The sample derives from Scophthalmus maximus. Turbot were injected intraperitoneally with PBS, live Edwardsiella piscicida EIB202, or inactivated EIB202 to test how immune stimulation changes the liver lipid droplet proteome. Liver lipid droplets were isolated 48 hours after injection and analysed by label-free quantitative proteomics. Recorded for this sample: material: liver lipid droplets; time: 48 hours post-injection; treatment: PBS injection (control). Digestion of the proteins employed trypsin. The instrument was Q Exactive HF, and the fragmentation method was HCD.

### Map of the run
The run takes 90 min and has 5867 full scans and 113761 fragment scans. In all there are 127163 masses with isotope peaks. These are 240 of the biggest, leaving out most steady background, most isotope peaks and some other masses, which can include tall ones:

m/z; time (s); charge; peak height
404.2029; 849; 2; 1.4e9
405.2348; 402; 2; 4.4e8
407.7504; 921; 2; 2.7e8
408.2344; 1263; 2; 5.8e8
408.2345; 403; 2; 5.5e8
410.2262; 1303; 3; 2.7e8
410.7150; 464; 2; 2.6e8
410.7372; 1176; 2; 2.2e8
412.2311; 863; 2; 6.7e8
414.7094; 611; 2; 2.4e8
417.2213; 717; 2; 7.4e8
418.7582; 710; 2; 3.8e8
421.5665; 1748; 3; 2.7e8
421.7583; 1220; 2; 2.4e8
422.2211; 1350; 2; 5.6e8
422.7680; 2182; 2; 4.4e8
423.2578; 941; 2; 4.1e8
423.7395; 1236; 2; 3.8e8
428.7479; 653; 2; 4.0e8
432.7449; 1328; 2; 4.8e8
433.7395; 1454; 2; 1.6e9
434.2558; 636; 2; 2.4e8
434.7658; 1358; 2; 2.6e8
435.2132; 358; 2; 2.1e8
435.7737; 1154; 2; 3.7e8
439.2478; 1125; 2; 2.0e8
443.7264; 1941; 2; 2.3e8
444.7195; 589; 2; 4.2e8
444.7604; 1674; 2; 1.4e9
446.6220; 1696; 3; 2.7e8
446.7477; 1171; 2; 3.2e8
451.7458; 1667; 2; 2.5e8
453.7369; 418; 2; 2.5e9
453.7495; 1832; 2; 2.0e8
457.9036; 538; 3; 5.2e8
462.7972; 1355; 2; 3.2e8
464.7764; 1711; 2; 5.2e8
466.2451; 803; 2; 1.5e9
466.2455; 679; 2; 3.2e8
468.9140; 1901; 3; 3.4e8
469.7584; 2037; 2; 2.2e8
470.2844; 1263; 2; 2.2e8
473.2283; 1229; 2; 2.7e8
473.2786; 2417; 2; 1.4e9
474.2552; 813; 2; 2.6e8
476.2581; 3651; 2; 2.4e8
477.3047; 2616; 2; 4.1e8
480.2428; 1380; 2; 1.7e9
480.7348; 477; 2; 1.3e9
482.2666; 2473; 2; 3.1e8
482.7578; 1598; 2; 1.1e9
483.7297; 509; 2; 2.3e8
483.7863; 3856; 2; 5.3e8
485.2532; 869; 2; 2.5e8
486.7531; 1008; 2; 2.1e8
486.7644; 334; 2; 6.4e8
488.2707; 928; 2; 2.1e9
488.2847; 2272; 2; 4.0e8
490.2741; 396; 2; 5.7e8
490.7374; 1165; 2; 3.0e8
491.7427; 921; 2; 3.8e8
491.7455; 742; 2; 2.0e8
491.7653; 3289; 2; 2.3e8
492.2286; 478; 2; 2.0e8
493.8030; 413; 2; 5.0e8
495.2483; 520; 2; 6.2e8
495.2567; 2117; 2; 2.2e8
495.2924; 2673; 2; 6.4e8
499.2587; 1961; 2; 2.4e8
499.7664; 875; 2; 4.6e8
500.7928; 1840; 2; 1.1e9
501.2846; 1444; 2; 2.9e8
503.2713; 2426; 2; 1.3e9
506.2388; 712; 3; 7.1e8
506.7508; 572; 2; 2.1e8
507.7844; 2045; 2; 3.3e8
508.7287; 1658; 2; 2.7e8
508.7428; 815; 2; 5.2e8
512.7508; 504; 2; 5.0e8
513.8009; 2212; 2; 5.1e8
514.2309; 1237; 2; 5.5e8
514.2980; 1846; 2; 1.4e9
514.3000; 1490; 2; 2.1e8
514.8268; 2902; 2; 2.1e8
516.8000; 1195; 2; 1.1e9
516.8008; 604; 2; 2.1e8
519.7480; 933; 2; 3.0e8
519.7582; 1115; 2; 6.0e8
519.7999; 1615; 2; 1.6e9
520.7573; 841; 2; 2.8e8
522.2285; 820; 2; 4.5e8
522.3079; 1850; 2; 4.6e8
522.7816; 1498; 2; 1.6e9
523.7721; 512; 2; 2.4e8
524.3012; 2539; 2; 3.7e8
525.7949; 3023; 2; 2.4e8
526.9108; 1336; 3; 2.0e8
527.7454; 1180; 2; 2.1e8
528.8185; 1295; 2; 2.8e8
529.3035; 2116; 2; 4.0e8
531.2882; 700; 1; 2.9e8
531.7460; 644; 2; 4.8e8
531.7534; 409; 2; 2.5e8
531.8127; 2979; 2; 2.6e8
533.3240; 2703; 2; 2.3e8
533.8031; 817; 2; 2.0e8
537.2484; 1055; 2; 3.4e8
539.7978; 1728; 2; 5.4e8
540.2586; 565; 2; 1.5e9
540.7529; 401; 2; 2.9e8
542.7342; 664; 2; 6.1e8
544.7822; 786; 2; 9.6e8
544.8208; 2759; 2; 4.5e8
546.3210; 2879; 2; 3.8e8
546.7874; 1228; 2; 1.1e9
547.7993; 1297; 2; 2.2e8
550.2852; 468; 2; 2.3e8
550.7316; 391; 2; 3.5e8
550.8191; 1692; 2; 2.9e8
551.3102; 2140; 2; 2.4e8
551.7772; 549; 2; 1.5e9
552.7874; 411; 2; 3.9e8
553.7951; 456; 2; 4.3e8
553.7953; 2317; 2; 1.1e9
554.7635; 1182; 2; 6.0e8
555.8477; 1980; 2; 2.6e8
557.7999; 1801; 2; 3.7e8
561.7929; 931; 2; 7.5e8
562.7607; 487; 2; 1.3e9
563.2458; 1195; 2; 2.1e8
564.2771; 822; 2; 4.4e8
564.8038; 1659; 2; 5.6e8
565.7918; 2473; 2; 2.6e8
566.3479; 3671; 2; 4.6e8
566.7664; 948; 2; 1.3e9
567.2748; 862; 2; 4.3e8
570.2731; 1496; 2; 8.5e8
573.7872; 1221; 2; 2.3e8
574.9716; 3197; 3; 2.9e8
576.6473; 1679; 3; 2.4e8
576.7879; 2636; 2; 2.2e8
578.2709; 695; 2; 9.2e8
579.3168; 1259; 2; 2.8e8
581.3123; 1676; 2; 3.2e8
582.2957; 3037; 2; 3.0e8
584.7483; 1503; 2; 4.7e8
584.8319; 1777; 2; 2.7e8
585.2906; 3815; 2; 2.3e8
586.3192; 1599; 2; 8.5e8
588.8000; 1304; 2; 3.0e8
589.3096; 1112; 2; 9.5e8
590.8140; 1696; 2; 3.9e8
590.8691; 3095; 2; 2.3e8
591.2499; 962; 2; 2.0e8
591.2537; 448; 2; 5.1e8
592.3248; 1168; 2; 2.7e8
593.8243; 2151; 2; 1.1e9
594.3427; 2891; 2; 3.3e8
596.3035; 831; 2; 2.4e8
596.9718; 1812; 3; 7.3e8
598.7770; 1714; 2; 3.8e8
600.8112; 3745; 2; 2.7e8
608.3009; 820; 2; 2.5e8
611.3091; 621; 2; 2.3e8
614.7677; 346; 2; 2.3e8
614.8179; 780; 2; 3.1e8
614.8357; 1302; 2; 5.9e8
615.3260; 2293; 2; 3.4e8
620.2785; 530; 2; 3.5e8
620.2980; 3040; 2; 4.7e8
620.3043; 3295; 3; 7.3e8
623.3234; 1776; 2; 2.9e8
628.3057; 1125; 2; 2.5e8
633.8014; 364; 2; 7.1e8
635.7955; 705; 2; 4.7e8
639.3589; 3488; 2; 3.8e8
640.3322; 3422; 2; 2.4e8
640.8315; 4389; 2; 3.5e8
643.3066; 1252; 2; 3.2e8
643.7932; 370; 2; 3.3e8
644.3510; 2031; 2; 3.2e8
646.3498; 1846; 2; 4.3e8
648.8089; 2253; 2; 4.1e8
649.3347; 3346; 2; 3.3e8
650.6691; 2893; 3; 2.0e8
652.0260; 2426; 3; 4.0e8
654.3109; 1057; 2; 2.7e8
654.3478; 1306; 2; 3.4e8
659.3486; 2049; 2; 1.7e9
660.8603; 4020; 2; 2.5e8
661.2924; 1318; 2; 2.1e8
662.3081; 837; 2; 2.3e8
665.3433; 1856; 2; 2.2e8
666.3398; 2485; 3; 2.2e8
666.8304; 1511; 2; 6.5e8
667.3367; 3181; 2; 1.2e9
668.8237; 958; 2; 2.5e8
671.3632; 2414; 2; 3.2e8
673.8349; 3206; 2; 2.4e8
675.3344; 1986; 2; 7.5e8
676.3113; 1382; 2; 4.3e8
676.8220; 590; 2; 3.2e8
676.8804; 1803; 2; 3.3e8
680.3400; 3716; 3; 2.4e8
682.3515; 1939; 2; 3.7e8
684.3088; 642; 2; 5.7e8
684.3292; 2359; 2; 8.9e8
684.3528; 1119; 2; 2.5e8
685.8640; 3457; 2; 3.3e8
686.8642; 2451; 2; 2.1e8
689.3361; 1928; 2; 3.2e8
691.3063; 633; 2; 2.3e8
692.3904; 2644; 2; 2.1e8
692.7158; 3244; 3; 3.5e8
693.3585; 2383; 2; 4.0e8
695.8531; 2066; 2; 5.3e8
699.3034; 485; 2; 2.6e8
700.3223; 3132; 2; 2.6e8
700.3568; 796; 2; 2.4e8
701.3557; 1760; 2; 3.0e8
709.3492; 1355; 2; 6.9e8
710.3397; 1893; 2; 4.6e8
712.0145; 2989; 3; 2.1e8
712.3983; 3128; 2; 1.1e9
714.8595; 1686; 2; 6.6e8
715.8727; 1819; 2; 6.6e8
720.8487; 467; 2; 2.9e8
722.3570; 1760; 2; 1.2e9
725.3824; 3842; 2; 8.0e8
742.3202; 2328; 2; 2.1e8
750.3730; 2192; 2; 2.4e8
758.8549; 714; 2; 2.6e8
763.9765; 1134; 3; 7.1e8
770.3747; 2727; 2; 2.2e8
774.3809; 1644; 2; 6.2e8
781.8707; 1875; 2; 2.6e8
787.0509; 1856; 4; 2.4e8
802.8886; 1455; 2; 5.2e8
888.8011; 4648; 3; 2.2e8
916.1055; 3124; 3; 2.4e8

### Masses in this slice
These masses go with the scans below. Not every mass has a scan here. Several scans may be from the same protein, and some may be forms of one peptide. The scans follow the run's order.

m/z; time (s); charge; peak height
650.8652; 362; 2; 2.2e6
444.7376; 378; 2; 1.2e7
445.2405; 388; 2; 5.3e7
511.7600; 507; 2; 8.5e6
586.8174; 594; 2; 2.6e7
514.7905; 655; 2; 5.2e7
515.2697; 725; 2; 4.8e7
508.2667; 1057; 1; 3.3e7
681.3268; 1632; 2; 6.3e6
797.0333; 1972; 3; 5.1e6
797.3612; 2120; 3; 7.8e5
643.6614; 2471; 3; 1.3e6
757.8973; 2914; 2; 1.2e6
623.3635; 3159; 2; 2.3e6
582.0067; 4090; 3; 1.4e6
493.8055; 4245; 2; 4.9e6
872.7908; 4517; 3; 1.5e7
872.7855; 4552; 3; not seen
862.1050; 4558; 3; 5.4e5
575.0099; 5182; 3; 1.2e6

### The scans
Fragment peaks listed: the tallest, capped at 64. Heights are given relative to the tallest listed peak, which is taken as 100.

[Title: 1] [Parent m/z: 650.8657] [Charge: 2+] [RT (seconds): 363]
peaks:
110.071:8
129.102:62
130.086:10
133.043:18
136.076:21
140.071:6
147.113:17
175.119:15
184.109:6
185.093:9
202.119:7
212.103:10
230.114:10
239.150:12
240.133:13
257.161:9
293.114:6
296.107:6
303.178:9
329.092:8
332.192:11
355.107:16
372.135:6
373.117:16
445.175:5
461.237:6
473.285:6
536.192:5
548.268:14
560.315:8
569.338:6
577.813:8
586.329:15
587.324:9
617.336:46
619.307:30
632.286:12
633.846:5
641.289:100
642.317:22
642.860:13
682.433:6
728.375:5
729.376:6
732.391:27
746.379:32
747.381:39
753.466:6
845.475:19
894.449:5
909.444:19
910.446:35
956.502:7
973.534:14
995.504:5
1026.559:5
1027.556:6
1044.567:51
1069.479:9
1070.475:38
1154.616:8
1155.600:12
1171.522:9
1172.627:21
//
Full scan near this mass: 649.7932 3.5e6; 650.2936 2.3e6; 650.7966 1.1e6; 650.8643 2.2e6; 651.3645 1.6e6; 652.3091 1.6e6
Peak annotations: y1-H2O = 129.102; y1-NH3 = 130.086; y1 = 147.113; b2-H2O = 239.150; b2-NH3 = 240.133; b2 = 257.161; y3 = 332.192; y4 = 461.237; y5 = 548.268; b5 = 569.338; b11 2+ = 577.813; y6 = 619.307; b6 = 682.433; y7 = 732.391; b7 = 753.466; y8 = 845.475; y9-NH3 = 956.502; y9 = 973.534; b10 = 1026.559; b10 isotope = 1027.556; y10 = 1044.567; b11 = 1154.616; y11-NH3 = 1155.600; y11 = 1172.627
First choice: KQAQILASEGQK
How sure: 99%
Likely co-fragmented peptide: QTC[Carbamidomethyl]YEGSAVQR [z=2] - y1 = 175.119; b2 = 230.114; y2 = 303.178; y4 = 473.285; y5 = 560.315; y6 = 617.336; y7 = 746.379; y8 = 909.444; y9 = 1069.479

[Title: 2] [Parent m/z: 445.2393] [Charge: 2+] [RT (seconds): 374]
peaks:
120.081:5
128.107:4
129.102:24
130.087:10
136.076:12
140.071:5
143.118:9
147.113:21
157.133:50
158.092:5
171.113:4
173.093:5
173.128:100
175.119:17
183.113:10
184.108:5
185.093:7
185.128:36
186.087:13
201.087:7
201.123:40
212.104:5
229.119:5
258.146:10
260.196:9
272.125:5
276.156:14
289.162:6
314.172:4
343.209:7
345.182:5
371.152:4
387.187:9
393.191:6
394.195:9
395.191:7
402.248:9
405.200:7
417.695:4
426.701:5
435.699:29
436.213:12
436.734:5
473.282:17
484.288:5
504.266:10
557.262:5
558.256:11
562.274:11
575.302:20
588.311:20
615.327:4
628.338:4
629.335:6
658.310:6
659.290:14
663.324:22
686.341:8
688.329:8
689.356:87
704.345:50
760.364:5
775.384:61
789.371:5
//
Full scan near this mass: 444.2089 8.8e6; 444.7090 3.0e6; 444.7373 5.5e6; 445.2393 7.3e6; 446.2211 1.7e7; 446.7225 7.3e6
Peak annotations: y1-H2O = 129.102; y1-NH3 = 130.087; y1 = 147.113; a2 = 157.133; b2 = 185.128; y2-H2O = 258.146; internal AEA = 272.125; y2 = 276.156; b3 = 314.172; y3-H2O = 387.187; y3 = 405.200; y4 = 504.266; y5 = 575.302; y6-H2O = 686.341; y6 = 704.345; y7 = 775.384
First choice: IAEAVEEK selected as M+1
How sure: 99%

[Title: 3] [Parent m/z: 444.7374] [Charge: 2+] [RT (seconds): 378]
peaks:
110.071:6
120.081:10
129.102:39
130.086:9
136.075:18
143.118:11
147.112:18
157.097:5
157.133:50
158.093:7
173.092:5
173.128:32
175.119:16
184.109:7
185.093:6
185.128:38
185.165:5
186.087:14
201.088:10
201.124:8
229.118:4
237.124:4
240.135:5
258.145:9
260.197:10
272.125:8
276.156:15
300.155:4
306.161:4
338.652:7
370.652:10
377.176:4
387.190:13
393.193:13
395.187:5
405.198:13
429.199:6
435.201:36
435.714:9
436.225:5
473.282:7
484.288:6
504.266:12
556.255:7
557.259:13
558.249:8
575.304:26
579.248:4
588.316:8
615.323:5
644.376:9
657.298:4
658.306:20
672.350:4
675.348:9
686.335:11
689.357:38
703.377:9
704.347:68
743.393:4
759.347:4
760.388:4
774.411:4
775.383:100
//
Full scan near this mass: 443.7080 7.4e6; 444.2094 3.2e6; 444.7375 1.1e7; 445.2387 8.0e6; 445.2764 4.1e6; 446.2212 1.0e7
Peak annotations: y1-H2O = 129.102; y1-NH3 = 130.086; y1 = 147.112; a2 = 157.133; internal AE-CO = 173.092; b2 = 185.128; internal AE = 201.088; internal VE-CO = 201.124; internal VE = 229.118; y2-H2O = 258.145; internal AEA = 272.125; y2 = 276.156; internal EAV = 300.155; y3-H2O = 387.190; y3 = 405.198; internal EAVE = 429.199; precursor-NH3 2+ = 436.225; y4 = 504.266; y5 = 575.304; y6-H2O = 686.335; y6 = 704.347; y7 = 775.383
First choice: IAEAVEEK
How sure: 99%

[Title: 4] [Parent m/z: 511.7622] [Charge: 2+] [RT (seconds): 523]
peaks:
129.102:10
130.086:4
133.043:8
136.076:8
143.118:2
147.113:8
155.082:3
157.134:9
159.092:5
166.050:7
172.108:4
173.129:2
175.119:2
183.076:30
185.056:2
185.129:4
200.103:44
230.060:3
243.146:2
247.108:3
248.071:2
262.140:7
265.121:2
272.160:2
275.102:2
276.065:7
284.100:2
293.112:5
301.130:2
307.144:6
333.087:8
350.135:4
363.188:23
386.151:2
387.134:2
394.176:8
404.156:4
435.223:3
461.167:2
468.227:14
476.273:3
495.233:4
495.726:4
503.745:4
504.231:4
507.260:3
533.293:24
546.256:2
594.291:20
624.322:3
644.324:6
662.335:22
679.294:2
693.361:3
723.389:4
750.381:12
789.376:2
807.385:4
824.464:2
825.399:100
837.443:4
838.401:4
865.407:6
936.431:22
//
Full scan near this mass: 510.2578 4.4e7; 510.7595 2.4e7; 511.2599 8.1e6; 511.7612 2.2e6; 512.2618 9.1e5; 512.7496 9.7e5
Peak annotations: no ion series assigned
First choice: not identified
Part of the spectrum fits: AQYEGITDK [z=2] - y1 = 147.113; b2 = 200.103; y2 = 262.140; y3 = 363.188; y4 = 476.273; y5 = 533.293; y6 = 662.335; y7 = 825.399

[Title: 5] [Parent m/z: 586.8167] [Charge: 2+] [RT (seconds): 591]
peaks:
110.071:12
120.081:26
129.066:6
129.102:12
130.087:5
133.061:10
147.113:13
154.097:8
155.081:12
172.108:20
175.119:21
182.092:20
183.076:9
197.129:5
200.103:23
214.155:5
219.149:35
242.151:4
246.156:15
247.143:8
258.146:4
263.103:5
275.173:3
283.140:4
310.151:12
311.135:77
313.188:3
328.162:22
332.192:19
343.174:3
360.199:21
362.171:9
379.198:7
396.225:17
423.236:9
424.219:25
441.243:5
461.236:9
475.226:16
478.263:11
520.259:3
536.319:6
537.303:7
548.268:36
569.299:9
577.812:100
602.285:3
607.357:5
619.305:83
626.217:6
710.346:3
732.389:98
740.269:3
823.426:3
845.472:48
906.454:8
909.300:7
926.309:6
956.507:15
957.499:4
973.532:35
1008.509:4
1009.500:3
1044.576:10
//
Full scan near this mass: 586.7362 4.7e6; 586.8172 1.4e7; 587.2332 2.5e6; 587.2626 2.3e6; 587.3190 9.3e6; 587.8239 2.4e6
Compared with scan 1, the neutral mass is about 128.10 Da lighter. Shared peaks include that scan's y3, y4, y5, y6, y7, y8, y9 and y10. Shifted by that mass: that scan's b5 to 441.243 (b4 here).
Peak annotations: y1-H2O = 129.102; y1-NH3 = 130.087; y1 = 147.113; a2 = 172.108; b2-H2O = 182.092; b2-NH3 = 183.076; b2 = 200.103; internal QI-CO = 214.155; internal QI = 242.151; y2-NH3 = 258.146; y2 = 275.173; b3-NH3 = 311.135; internal AQI = 313.188; b3 = 328.162; y3 = 332.192; y8 2+ = 423.236; b4-NH3 = 424.219; b4 = 441.243; y4 = 461.236; y9-H2O 2+ = 478.263; b5-H2O = 536.319; b5-NH3 = 537.303; y5 = 548.268; precursor-H2O 2+ = 577.812; b6-H2O = 607.357; y6 = 619.305; y7 = 732.389; b8-H2O = 823.426; y8 = 845.472; y9-NH3 = 956.507; y9 = 973.532; b10-H2O = 1008.509; b10-NH3 = 1009.500; y10 = 1044.576
First choice: QAQILASEGQK
How sure: 99%

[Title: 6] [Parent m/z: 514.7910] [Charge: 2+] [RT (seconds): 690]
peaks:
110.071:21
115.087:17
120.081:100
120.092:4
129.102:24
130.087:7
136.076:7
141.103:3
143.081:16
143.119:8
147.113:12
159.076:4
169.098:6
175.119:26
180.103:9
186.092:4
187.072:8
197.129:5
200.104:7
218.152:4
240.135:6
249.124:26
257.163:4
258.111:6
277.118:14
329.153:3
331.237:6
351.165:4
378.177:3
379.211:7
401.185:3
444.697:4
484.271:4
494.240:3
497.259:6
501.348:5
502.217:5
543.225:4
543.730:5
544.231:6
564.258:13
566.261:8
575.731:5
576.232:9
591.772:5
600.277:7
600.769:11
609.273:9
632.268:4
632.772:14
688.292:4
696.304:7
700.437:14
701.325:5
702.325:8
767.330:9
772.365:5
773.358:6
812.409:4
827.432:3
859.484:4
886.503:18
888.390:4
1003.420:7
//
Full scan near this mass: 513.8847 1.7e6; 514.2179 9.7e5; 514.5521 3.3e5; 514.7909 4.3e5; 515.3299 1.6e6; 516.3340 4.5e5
Peak annotations: a2 = 115.087; y1-H2O = 129.102; y1-NH3 = 130.087; b2 = 143.081; y1 = 147.113; b3 = 200.104; y2 = 218.152; y3 = 331.237; y5 = 501.348; y7 = 700.437; y9 = 886.503
First choice: AAGEAQAVLAK
How sure: 99%

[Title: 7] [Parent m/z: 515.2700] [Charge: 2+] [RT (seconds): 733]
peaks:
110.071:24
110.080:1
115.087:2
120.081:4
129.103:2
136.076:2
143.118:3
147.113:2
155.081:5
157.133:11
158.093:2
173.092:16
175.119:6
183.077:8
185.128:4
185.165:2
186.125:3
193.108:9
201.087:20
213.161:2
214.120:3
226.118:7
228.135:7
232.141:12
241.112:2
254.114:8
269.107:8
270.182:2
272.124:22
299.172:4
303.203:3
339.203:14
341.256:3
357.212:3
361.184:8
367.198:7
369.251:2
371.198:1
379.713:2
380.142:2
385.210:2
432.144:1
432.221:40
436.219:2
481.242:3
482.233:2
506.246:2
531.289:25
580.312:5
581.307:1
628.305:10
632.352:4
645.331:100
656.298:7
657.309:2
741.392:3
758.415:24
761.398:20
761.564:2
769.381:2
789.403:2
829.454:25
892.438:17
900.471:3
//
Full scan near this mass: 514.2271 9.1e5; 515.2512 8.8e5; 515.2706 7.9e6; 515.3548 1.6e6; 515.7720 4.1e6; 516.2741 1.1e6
Peak annotations: internal AI-CO = 157.133; y1-NH3 = 158.093; a2 = 173.092; y1 = 175.119; b2-H2O = 183.077; internal AI = 185.128; internal NV-CO = 186.125; b2 = 201.087; internal NV = 214.120; internal IN = 228.135; y2 = 232.141; b3-H2O = 254.114; b3 = 272.124; internal AIN = 299.172; a4 = 357.212; y3 = 361.184; b4-H2O = 367.198; y7-NH3 2+ = 371.198; y7 2+ = 379.713; b4 = 385.210; y4 = 432.221; b5-H2O = 481.242; y5 = 531.289; b6-H2O = 580.312; y6-NH3 = 628.305; y6 = 645.331; y7-NH3 = 741.392; y7 = 758.415; y8 = 829.454
First choice: EAAINVAEGR
How sure: 99%

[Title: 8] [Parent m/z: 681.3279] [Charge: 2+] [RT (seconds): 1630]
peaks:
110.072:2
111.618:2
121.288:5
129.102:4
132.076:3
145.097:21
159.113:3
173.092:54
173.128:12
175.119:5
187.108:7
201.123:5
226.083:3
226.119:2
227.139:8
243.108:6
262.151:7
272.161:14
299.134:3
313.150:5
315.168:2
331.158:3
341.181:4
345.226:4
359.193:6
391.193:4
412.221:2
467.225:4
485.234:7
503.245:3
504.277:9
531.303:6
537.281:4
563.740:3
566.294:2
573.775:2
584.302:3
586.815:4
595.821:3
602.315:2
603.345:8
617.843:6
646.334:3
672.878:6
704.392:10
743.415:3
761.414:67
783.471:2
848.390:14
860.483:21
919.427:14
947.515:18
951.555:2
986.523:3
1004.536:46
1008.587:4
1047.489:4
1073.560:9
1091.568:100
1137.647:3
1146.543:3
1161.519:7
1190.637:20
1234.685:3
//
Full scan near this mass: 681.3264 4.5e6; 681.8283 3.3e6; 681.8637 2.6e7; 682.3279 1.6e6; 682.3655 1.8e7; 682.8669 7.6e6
Peak annotations: a2 = 173.128; y1 = 175.119; b2 = 201.123; b3 = 315.168; y3 = 345.226; y4 = 531.303; y5 = 646.334; y7 = 848.390; y8 = 919.427; y9 = 1047.489; y10 = 1161.519
First choice: SINQASDDWGIR
How sure: 90%

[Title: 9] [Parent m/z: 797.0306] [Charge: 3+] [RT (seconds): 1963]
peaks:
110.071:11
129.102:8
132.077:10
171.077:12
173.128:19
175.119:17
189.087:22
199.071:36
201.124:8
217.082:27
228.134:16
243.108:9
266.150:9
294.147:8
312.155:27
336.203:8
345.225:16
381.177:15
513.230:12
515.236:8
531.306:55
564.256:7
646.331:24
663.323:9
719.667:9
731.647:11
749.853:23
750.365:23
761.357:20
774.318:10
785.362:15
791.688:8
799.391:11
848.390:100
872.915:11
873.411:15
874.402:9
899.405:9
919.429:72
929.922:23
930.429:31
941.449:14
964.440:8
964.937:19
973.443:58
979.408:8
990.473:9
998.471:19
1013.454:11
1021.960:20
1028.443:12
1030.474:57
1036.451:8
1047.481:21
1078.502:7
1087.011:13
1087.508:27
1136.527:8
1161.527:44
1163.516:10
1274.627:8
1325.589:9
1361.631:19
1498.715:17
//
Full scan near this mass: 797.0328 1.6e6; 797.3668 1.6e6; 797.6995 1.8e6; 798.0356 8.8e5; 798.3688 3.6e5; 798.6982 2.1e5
Compared with scan 8, this peptide measures about 1027.43 Da heavier. Recurring here: scan 8's y1, y3, y4, y5, y7, y8, y9 and y10.
Peak annotations: imm(H) = 110.071; internal SL-CO = 173.128; y1 = 175.119; a2 = 189.087; b2-H2O = 199.071; internal SL = 201.124; b2 = 217.082; internal LN = 228.134; internal NQ = 243.108; b3-H2O = 312.155; y3 = 345.225; y6 2+ = 381.177; b5-H2O = 513.230; y9-H2O 2+ = 515.236; y4 = 531.306; y5 = 646.331; y13 2+ = 749.853; y6 = 761.357; b7-H2O = 774.318; y14 2+ = 799.391; y7 = 848.390; y15 2+ = 872.915; y15 2+ isotope = 873.411; y8 = 919.429; y16 2+ = 929.922; y16 2+ isotope = 930.429; y17-CH4SO 2+ = 941.449; y17-H2O 2+ = 964.440; y17-NH3 2+ = 964.937; y17 2+ = 973.443; y18-CH4SO 2+ = 998.471; y18-NH3 2+ = 1021.960; b9 = 1028.443; y18 2+ = 1030.474; y9 = 1047.481; y19-NH3 2+ = 1078.502; y19 2+ = 1087.011; y19 2+ isotope = 1087.508; y10 = 1161.527; y11 = 1274.627; b12-NH3 = 1325.589; y12 = 1361.631; y13 = 1498.715
First choice: ESLNSNM[Oxidation]VHSINQASDDWGIR
How sure: 99%

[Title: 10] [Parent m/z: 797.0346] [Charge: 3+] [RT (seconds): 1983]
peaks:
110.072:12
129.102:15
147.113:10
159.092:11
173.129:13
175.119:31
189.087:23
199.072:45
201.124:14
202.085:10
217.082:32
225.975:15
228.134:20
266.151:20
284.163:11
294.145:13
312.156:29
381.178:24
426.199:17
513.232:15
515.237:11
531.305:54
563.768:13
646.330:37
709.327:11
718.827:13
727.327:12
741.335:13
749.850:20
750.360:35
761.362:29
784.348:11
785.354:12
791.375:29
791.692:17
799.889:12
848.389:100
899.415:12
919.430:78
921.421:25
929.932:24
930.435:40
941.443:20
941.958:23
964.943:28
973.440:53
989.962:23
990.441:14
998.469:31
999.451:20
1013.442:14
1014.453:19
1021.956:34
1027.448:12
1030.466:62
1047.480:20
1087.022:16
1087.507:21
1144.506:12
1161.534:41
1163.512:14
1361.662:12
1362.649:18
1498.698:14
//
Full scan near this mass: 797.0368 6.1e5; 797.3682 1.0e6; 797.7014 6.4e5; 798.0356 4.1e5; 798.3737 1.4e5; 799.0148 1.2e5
Same precursor as scan 9 and at about the same time. Shared peaks include scan 9's y9, y10, y13, y13 2+, y16 2+, y17 2+, y18 2+ and y19 2+.
Peak annotations: imm(H) = 110.072; imm(W) = 159.092; internal SL-CO = 173.129; y1 = 175.119; a2 = 189.087; b2-H2O = 199.072; internal SL = 201.124; b2 = 217.082; internal LN = 228.134; y4 2+ = 266.151; b3-H2O = 312.156; y6 2+ = 381.178; b4-H2O = 426.199; b5-H2O = 513.232; y9-H2O 2+ = 515.237; y4 = 531.305; y5 = 646.330; b13-NH3 2+ = 727.327; y13-NH3 2+ = 741.335; y13 2+ = 749.850; y6 = 761.362; y7 = 848.389; y8 = 919.430; y16-NH3 2+ = 921.421; y16 2+ = 929.932; y16 2+ isotope = 930.435; y17-CH4SO 2+ = 941.443; y17-NH3 2+ = 964.943; y17 2+ = 973.440; y18-CH4SO 2+ = 998.469; y18-NH3 2+ = 1021.956; y18 2+ = 1030.466; y9 = 1047.480; y19 2+ = 1087.022; y10-NH3 = 1144.506; y10 = 1161.534; y12 = 1361.662; y13 = 1498.698
First choice: ESLNSNM[Oxidation]VHSINQASDDWGIR
How sure: 99%

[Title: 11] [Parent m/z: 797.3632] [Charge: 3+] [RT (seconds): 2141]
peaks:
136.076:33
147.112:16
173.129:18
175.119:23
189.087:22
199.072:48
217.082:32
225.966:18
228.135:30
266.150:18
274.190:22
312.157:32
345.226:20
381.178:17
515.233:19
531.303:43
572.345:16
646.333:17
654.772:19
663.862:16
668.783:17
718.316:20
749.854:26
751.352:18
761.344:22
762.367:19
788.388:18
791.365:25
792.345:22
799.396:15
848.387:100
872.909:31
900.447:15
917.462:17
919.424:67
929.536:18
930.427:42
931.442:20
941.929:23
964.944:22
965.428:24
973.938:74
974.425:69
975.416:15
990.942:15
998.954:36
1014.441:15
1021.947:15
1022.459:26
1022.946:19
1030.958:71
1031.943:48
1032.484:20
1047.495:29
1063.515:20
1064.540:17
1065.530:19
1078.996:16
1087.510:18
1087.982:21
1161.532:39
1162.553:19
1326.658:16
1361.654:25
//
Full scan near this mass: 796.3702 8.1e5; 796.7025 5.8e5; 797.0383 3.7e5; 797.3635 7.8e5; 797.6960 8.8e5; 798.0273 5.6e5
Relative to scan 10, the neutral mass is about 0.99 Da heavier. Shared peaks include scan 10's y6, y6 2+, y7, y8, y9, y10, y12 and y13 2+. Shifted by that mass, divided by the ion's charge: that scan's y16 2+ to 930.427, y17 2+ to 973.938, y18 2+ to 1030.958, y19 2+ to 1087.510.
Peak annotations: y1 = 175.119; a2 = 189.087; b2-H2O = 199.072; b2 = 217.082; internal LN = 228.135; b3-H2O = 312.157; y3 = 345.226; y6 2+ = 381.178; y9-H2O 2+ = 515.233; y4 = 531.303; y5 = 646.333; y13 2+ = 749.854; y6 = 761.344; precursor-H2O 3+ = 791.365; y14 2+ = 799.396; y7 = 848.387; y15 2+ = 872.909; y8 = 919.424; y16 2+ = 930.427; y17-H2O 2+ = 964.944; y17-NH3 2+ = 965.428; y17 2+ = 973.938; y18-CH4SO 2+ = 998.954; b18-H2O 2+ = 1014.441; y18-H2O 2+ = 1021.947; y18-NH3 2+ = 1022.459; y18 2+ = 1030.958; y9 = 1047.495; y19-NH3 2+ = 1078.996; y19 2+ = 1087.510; y10 = 1161.532; y12 = 1361.654
First choice: ESLNSN[Deamidated]M[Oxidation]VHSINQASDDWGIR
How sure: 99%

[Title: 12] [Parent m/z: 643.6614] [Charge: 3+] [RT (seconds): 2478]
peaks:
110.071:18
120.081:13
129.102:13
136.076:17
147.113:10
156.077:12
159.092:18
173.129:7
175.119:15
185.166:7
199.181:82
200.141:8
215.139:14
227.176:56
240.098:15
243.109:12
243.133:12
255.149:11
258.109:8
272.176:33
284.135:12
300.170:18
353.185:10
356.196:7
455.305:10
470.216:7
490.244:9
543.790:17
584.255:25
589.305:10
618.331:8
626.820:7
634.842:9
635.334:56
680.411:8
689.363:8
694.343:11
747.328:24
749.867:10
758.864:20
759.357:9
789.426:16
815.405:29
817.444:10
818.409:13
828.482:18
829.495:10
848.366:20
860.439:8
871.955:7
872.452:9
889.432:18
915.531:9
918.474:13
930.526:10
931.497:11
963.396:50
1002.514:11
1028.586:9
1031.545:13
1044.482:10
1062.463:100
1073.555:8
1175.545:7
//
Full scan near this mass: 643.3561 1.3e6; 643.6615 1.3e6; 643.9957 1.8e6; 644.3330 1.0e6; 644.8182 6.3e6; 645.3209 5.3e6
Peak annotations: imm(W) = 159.092; y1 = 175.119; internal DAA = 258.109; a2 = 272.176; b2 = 300.170; y5 = 618.331; y6 = 689.363; y13 2+ = 694.343; y14-H2O 2+ = 749.867; y14 2+ = 758.864; y15 2+ = 815.405; y7 = 818.409; y16 2+ = 871.955; y16 2+ isotope = 872.452; y8 = 889.432; y9 = 1002.514; y10 = 1073.555
First choice: WLIEQDAALAEAGKEER
How sure: 99%

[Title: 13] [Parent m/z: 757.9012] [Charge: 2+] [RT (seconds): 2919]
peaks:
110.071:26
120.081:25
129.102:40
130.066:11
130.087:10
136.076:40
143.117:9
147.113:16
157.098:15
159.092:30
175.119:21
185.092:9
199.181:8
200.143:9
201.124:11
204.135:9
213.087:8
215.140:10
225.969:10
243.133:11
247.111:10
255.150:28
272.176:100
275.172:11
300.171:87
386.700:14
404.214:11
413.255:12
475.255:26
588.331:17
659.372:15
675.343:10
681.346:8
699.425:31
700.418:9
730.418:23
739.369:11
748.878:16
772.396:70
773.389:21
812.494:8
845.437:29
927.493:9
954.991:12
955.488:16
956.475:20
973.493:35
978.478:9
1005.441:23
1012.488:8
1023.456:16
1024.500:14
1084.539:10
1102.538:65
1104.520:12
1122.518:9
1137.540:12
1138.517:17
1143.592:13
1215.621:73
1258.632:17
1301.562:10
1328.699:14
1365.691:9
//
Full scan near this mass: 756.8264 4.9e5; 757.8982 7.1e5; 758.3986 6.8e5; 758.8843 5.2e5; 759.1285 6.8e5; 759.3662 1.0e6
Relative to scan 12, this peptide measures about 414.17 Da lighter. The peaks in common include scan 12's b2. Moved by the same mass: scan 12's y8 to 475.255 (y5 here), y9 to 588.331 (y6 here), y10 to 659.372 (y7 here).
Peak annotations: y1-H2O = 129.102; y1-NH3 = 130.087; y1 = 147.113; imm(W) = 159.092; y2 = 204.135; internal IE-CO = 215.140; internal IE = 243.133; a2 = 272.176; y3 = 275.172; b2 = 300.171; y4 = 404.214; b3 = 413.255; y5 = 475.255; y6 = 588.331; y7 = 659.372; y9 = 845.437; y10-H2O = 955.488; y10-NH3 = 956.475; y10 = 973.493; y11 = 1102.538; y12 = 1215.621; y13 = 1328.699
First choice: WLIEQDAALAEAGK
How sure: 90%

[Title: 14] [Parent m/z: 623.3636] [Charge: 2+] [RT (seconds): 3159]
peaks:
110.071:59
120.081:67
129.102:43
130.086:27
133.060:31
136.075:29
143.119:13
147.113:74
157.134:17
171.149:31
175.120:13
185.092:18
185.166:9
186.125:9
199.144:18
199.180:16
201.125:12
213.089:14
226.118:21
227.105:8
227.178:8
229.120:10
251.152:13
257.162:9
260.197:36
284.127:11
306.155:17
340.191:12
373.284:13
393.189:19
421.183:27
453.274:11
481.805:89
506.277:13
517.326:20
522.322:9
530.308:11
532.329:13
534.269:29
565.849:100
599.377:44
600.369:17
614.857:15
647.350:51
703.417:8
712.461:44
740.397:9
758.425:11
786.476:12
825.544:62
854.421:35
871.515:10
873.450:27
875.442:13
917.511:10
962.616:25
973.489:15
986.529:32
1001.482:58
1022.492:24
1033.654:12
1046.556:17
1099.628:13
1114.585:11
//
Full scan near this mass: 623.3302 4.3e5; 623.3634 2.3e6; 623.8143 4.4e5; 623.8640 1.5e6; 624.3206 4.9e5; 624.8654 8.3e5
Peak annotations: imm(H) = 110.071; y1-H2O = 129.102; y1-NH3 = 130.086; y1 = 147.113; a2 = 185.092; internal LL-CO = 199.180; b2 = 213.089; internal PE = 227.105; internal LL = 227.178; internal HL = 251.152; y2 = 260.197; b3 = 284.127; internal PAH = 306.155; y3 = 373.284; a4 = 393.189; b4 = 421.183; internal LLPE = 453.274; y8 2+ = 481.805; y9 2+ = 517.326; internal PAHLL = 532.329; b5 = 534.269; y10 2+ = 565.849; y5 = 599.377; precursor-NH3 2+ = 614.857; b6 = 647.350; y6 = 712.461; y7 = 825.544; b8 = 873.450; y8 = 962.616; b9 = 986.529; y9 = 1033.654; b10 = 1099.628
First choice: DPAHLLPEIIK
How sure: 99%

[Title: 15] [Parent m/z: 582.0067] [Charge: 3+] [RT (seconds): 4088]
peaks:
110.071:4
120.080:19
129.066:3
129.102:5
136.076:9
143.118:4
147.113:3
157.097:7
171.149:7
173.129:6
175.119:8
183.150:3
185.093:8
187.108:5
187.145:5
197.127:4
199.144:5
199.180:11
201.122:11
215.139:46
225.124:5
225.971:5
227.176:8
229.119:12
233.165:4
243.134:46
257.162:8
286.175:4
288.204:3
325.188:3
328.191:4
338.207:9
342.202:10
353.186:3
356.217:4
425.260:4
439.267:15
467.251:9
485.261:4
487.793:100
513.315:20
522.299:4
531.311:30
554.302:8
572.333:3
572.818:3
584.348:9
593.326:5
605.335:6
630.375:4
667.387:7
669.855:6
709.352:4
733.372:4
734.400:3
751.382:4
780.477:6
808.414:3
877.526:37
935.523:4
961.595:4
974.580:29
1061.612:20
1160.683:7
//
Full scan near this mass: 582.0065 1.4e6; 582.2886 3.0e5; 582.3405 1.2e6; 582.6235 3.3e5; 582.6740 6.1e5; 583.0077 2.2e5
Peak annotations: imm(H) = 110.071; internal SP-CO = 157.097; internal VV-CO = 171.149; y1 = 175.119; internal SP = 185.093; internal VS = 187.108; internal VV = 199.144; internal LL-CO = 199.180; internal EV-CO = 201.122; a2 = 215.139; b2-H2O = 225.124; internal LL = 227.176; internal EV = 229.119; b2 = 243.134; internal VVS = 286.175; y2 = 288.204; y5-H2O 2+ = 325.188; b3-H2O = 338.207; internal LEV = 342.202; b3 = 356.217; y3 = 425.260; y7 2+ = 439.267; b4-H2O = 467.251; b4 = 485.261; y8 2+ = 487.793; y9-H2O 2+ = 522.299; y9 2+ = 531.311; y4 = 554.302; y10-NH3 2+ = 572.333; y11 2+ = 630.375; y5 = 667.387; y6 = 780.477; y7 = 877.526; y8 = 974.580; y9 = 1061.612; y10 = 1160.683
First choice: ELLEVVSPPLLEHLR
How sure: 99%

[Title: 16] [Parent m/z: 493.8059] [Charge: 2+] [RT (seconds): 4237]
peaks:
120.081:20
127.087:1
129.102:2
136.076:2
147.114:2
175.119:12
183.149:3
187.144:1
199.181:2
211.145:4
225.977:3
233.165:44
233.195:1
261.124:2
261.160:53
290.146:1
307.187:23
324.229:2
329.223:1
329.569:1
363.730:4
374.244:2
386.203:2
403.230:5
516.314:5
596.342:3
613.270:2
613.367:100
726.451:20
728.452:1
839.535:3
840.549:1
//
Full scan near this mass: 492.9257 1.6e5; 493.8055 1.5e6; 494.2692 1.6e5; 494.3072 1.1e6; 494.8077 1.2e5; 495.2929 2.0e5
Peak annotations: imm(F) = 120.081; y1 = 175.119; internal IP-CO = 183.149; internal IP = 211.145; a2 = 233.165; b2 = 261.160; y2 = 290.146; y5 2+ = 307.187; internal LIP = 324.229; y6 2+ = 363.730; b3 = 374.244; y3-NH3 = 386.203; y3 = 403.230; y4 = 516.314; y5-NH3 = 596.342; y5 = 613.367; y6 = 726.451; y7 = 839.535
First choice: FLIPILDR
How sure: 99%

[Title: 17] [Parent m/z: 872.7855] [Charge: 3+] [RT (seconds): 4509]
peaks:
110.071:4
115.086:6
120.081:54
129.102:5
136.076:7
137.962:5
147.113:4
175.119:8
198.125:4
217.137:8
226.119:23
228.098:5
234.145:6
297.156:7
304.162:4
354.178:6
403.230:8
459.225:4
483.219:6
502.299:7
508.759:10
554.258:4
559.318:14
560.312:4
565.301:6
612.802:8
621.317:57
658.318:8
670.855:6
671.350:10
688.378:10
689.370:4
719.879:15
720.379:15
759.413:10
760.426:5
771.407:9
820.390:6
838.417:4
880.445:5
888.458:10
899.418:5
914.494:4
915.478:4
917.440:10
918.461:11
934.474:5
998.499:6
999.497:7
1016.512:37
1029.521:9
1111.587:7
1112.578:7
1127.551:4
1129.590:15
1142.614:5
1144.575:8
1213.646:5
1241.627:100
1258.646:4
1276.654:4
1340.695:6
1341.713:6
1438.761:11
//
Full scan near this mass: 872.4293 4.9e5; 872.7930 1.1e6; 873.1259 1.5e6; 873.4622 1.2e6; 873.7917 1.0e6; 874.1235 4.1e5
Peak annotations: imm(F) = 120.081; y1 = 175.119; internal PQ-CO = 198.125; internal PQ = 226.119; b3-H2O = 228.098; y2 = 304.162; internal PQQ = 354.178; y3 = 403.230; internal PQQE = 483.219; y4 = 502.299; y8 2+ = 508.759; internal PQQEA = 554.258; y10-NH3 2+ = 612.802; y10 2+ = 621.317; y11 2+ = 670.855; y5-NH3 = 671.350; y5 = 688.378; y6 = 759.413; y7 = 888.458; b9 = 917.440; b10-H2O = 998.499; b10-H2O isotope = 999.497; b10 = 1016.512; b11-H2O = 1111.587; y9-NH3 = 1127.551; b11 = 1129.590; y9 = 1144.575; y10 = 1241.627; b12-H2O = 1258.646; b12 = 1276.654; y11 = 1340.695
First choice: ASSLPM[Oxidation]NTVVLFVPQQEAWVVER
How sure: 95%

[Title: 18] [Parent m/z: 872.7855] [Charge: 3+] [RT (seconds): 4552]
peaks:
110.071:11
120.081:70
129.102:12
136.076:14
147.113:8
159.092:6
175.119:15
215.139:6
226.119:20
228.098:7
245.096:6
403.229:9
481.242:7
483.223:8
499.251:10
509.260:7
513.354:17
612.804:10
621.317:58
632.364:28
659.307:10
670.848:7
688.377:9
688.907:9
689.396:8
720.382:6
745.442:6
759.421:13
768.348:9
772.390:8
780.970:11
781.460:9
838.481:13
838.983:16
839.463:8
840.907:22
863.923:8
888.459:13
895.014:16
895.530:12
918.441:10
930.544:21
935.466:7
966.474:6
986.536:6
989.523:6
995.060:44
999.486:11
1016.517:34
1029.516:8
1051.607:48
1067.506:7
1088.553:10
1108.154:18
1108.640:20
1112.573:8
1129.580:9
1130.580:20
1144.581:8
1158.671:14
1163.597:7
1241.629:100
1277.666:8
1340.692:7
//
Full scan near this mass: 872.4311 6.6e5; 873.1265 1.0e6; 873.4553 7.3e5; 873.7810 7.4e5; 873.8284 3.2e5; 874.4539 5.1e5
The same precursor as scan 17. The peaks in common include scan 17's y5, y6, y7, y9, y10, y10 2+, y11 and y11 2+.
Peak annotations: imm(F) = 120.081; imm(W) = 159.092; y1 = 175.119; internal PQ = 226.119; b3-H2O = 228.098; internal PM[Oxidation] = 245.096; y3 = 403.229; internal PQQE = 483.223; y10-NH3 2+ = 612.804; y10 2+ = 621.317; y11 2+ = 670.848; y5 = 688.377; y6 = 759.421; y7 = 888.459; b10-NH3 = 999.486; b10 = 1016.517; b11-NH3 = 1112.573; b11 = 1129.580; y9 = 1144.581; y10 = 1241.629; y11 = 1340.692
First choice: ASSLPM[Oxidation]NTVVLFVPQQEAWVVER
How sure: 85%

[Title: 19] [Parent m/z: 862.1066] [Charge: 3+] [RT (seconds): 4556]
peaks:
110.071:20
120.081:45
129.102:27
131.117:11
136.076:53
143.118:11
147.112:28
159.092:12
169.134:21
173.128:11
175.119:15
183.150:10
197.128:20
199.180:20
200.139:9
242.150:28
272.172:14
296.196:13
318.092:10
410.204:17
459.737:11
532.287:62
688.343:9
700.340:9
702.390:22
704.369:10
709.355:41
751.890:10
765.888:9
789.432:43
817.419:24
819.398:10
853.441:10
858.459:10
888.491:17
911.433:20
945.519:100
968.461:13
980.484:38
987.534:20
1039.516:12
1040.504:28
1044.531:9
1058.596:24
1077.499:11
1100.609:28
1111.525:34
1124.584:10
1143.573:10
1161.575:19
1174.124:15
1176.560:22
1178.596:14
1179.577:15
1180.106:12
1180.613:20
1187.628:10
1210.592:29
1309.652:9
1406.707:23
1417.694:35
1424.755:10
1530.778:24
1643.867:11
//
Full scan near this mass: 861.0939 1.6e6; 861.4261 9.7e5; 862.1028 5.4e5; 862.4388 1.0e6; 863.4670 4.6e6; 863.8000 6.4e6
Peak annotations: no ion series assigned
First choice: not identified

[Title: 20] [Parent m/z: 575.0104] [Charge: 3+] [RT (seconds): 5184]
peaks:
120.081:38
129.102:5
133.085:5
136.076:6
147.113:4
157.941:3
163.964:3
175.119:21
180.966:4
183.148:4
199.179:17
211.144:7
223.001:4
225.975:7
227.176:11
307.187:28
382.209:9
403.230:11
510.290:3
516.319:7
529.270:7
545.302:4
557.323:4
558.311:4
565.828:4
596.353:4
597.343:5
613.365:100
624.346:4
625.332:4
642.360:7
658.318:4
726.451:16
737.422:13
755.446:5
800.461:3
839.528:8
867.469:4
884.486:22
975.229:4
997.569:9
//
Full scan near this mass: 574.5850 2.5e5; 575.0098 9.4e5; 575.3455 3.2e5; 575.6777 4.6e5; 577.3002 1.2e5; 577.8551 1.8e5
Relative to scan 16, this peptide measures about 736.41 Da heavier. The peaks in common include that scan's y1, y3, y4, y5, y5 2+, y6 and y7. Shifted by that mass: that scan's b2 to 997.569 (b9 here).
Peak annotations: imm(F) = 120.081; y1 = 175.119; internal IP-CO = 183.148; a2 = 199.179; internal IP = 211.144; b2 = 227.176; y5 2+ = 307.187; internal PGLN = 382.209; y3 = 403.230; b5 = 510.290; y4 = 516.319; y5 = 613.365; internal PGLNFL = 642.360; y6 = 726.451; b7 = 737.422; y7 = 839.528; b8-NH3 = 867.469; b8 = 884.486; b9 = 997.569
First choice: ILEPGLNFLIPILDR
How sure: 99%

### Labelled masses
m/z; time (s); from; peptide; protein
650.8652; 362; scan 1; KQAQILASEGQK; GPI ethanolamine phosphate transferase 3, catalytic subunit (A0A2U9CH05)
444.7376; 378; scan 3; IAEAVEEK; GPI ethanolamine phosphate transferase 3, catalytic subunit (A0A2U9CH05)
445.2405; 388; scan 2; IAEAVEEK selected as M+1; GPI ethanolamine phosphate transferase 3, catalytic subunit (A0A2U9CH05)
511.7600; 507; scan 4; not assigned; -
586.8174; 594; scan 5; QAQILASEGQK; GPI ethanolamine phosphate transferase 3, catalytic subunit (A0A2U9CH05)
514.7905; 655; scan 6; AAGEAQAVLAK; GPI ethanolamine phosphate transferase 3, catalytic subunit (A0A2U9CH05)
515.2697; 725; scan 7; EAAINVAEGR; GPI ethanolamine phosphate transferase 3, catalytic subunit (A0A2U9CH05)
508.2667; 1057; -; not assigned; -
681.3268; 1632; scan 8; SINQASDDWGIR; GPI ethanolamine phosphate transferase 3, catalytic subunit (A0A2U9CH05)
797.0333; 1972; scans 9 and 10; ESLNSNM[Oxidation]VHSINQASDDWGIR; GPI ethanolamine phosphate transferase 3, catalytic subunit (A0A2U9CH05)
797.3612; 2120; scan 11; ESLNSN[Deamidated]M[Oxidation]VHSINQASDDWGIR; GPI ethanolamine phosphate transferase 3, catalytic subunit (A0A2U9CH05)
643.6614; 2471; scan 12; WLIEQDAALAEAGKEER; Pumilio homolog 3 (A0A2U9CEJ4)
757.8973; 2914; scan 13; WLIEQDAALAEAGK; Pumilio homolog 3 (A0A2U9CEJ4)
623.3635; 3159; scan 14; DPAHLLPEIIK; Pumilio homolog 3 (A0A2U9CEJ4)
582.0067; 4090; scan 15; ELLEVVSPPLLEHLR; Pumilio homolog 3 (A0A2U9CEJ4)
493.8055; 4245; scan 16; FLIPILDR; GPI ethanolamine phosphate transferase 3, catalytic subunit (A0A2U9CH05)
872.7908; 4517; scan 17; ASSLPM[Oxidation]NTVVLFVPQQEAWVVER; GPI ethanolamine phosphate transferase 3, catalytic subunit (A0A2U9CH05)
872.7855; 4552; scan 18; ASSLPM[Oxidation]NTVVLFVPQQEAWVVER; GPI ethanolamine phosphate transferase 3, catalytic subunit (A0A2U9CH05)
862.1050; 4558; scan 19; not assigned; -
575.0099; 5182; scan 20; ILEPGLNFLIPILDR; GPI ethanolamine phosphate transferase 3, catalytic subunit (A0A2U9CH05)

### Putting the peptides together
- Scans 1, 2, 3, 5, 6, 7, 8, 9, 10, 11, 16, 17, 18 and 20: 10 peptides of GPI ethanolamine phosphate transferase 3, catalytic subunit (SMAX5B_015109, A0A2U9CH05). These scans cover residues 33-55, 62-76, 155-175, 216-237, 244-254 and 330-337 of its 1443 residues.
- Scans 12, 13, 14 and 15: 4 peptides of Pumilio homolog 3 (SMAX5B_002968, A0A2U9CEJ4). These scans cover residues 451-461, 482-496 and 561-577 of its 648 residues.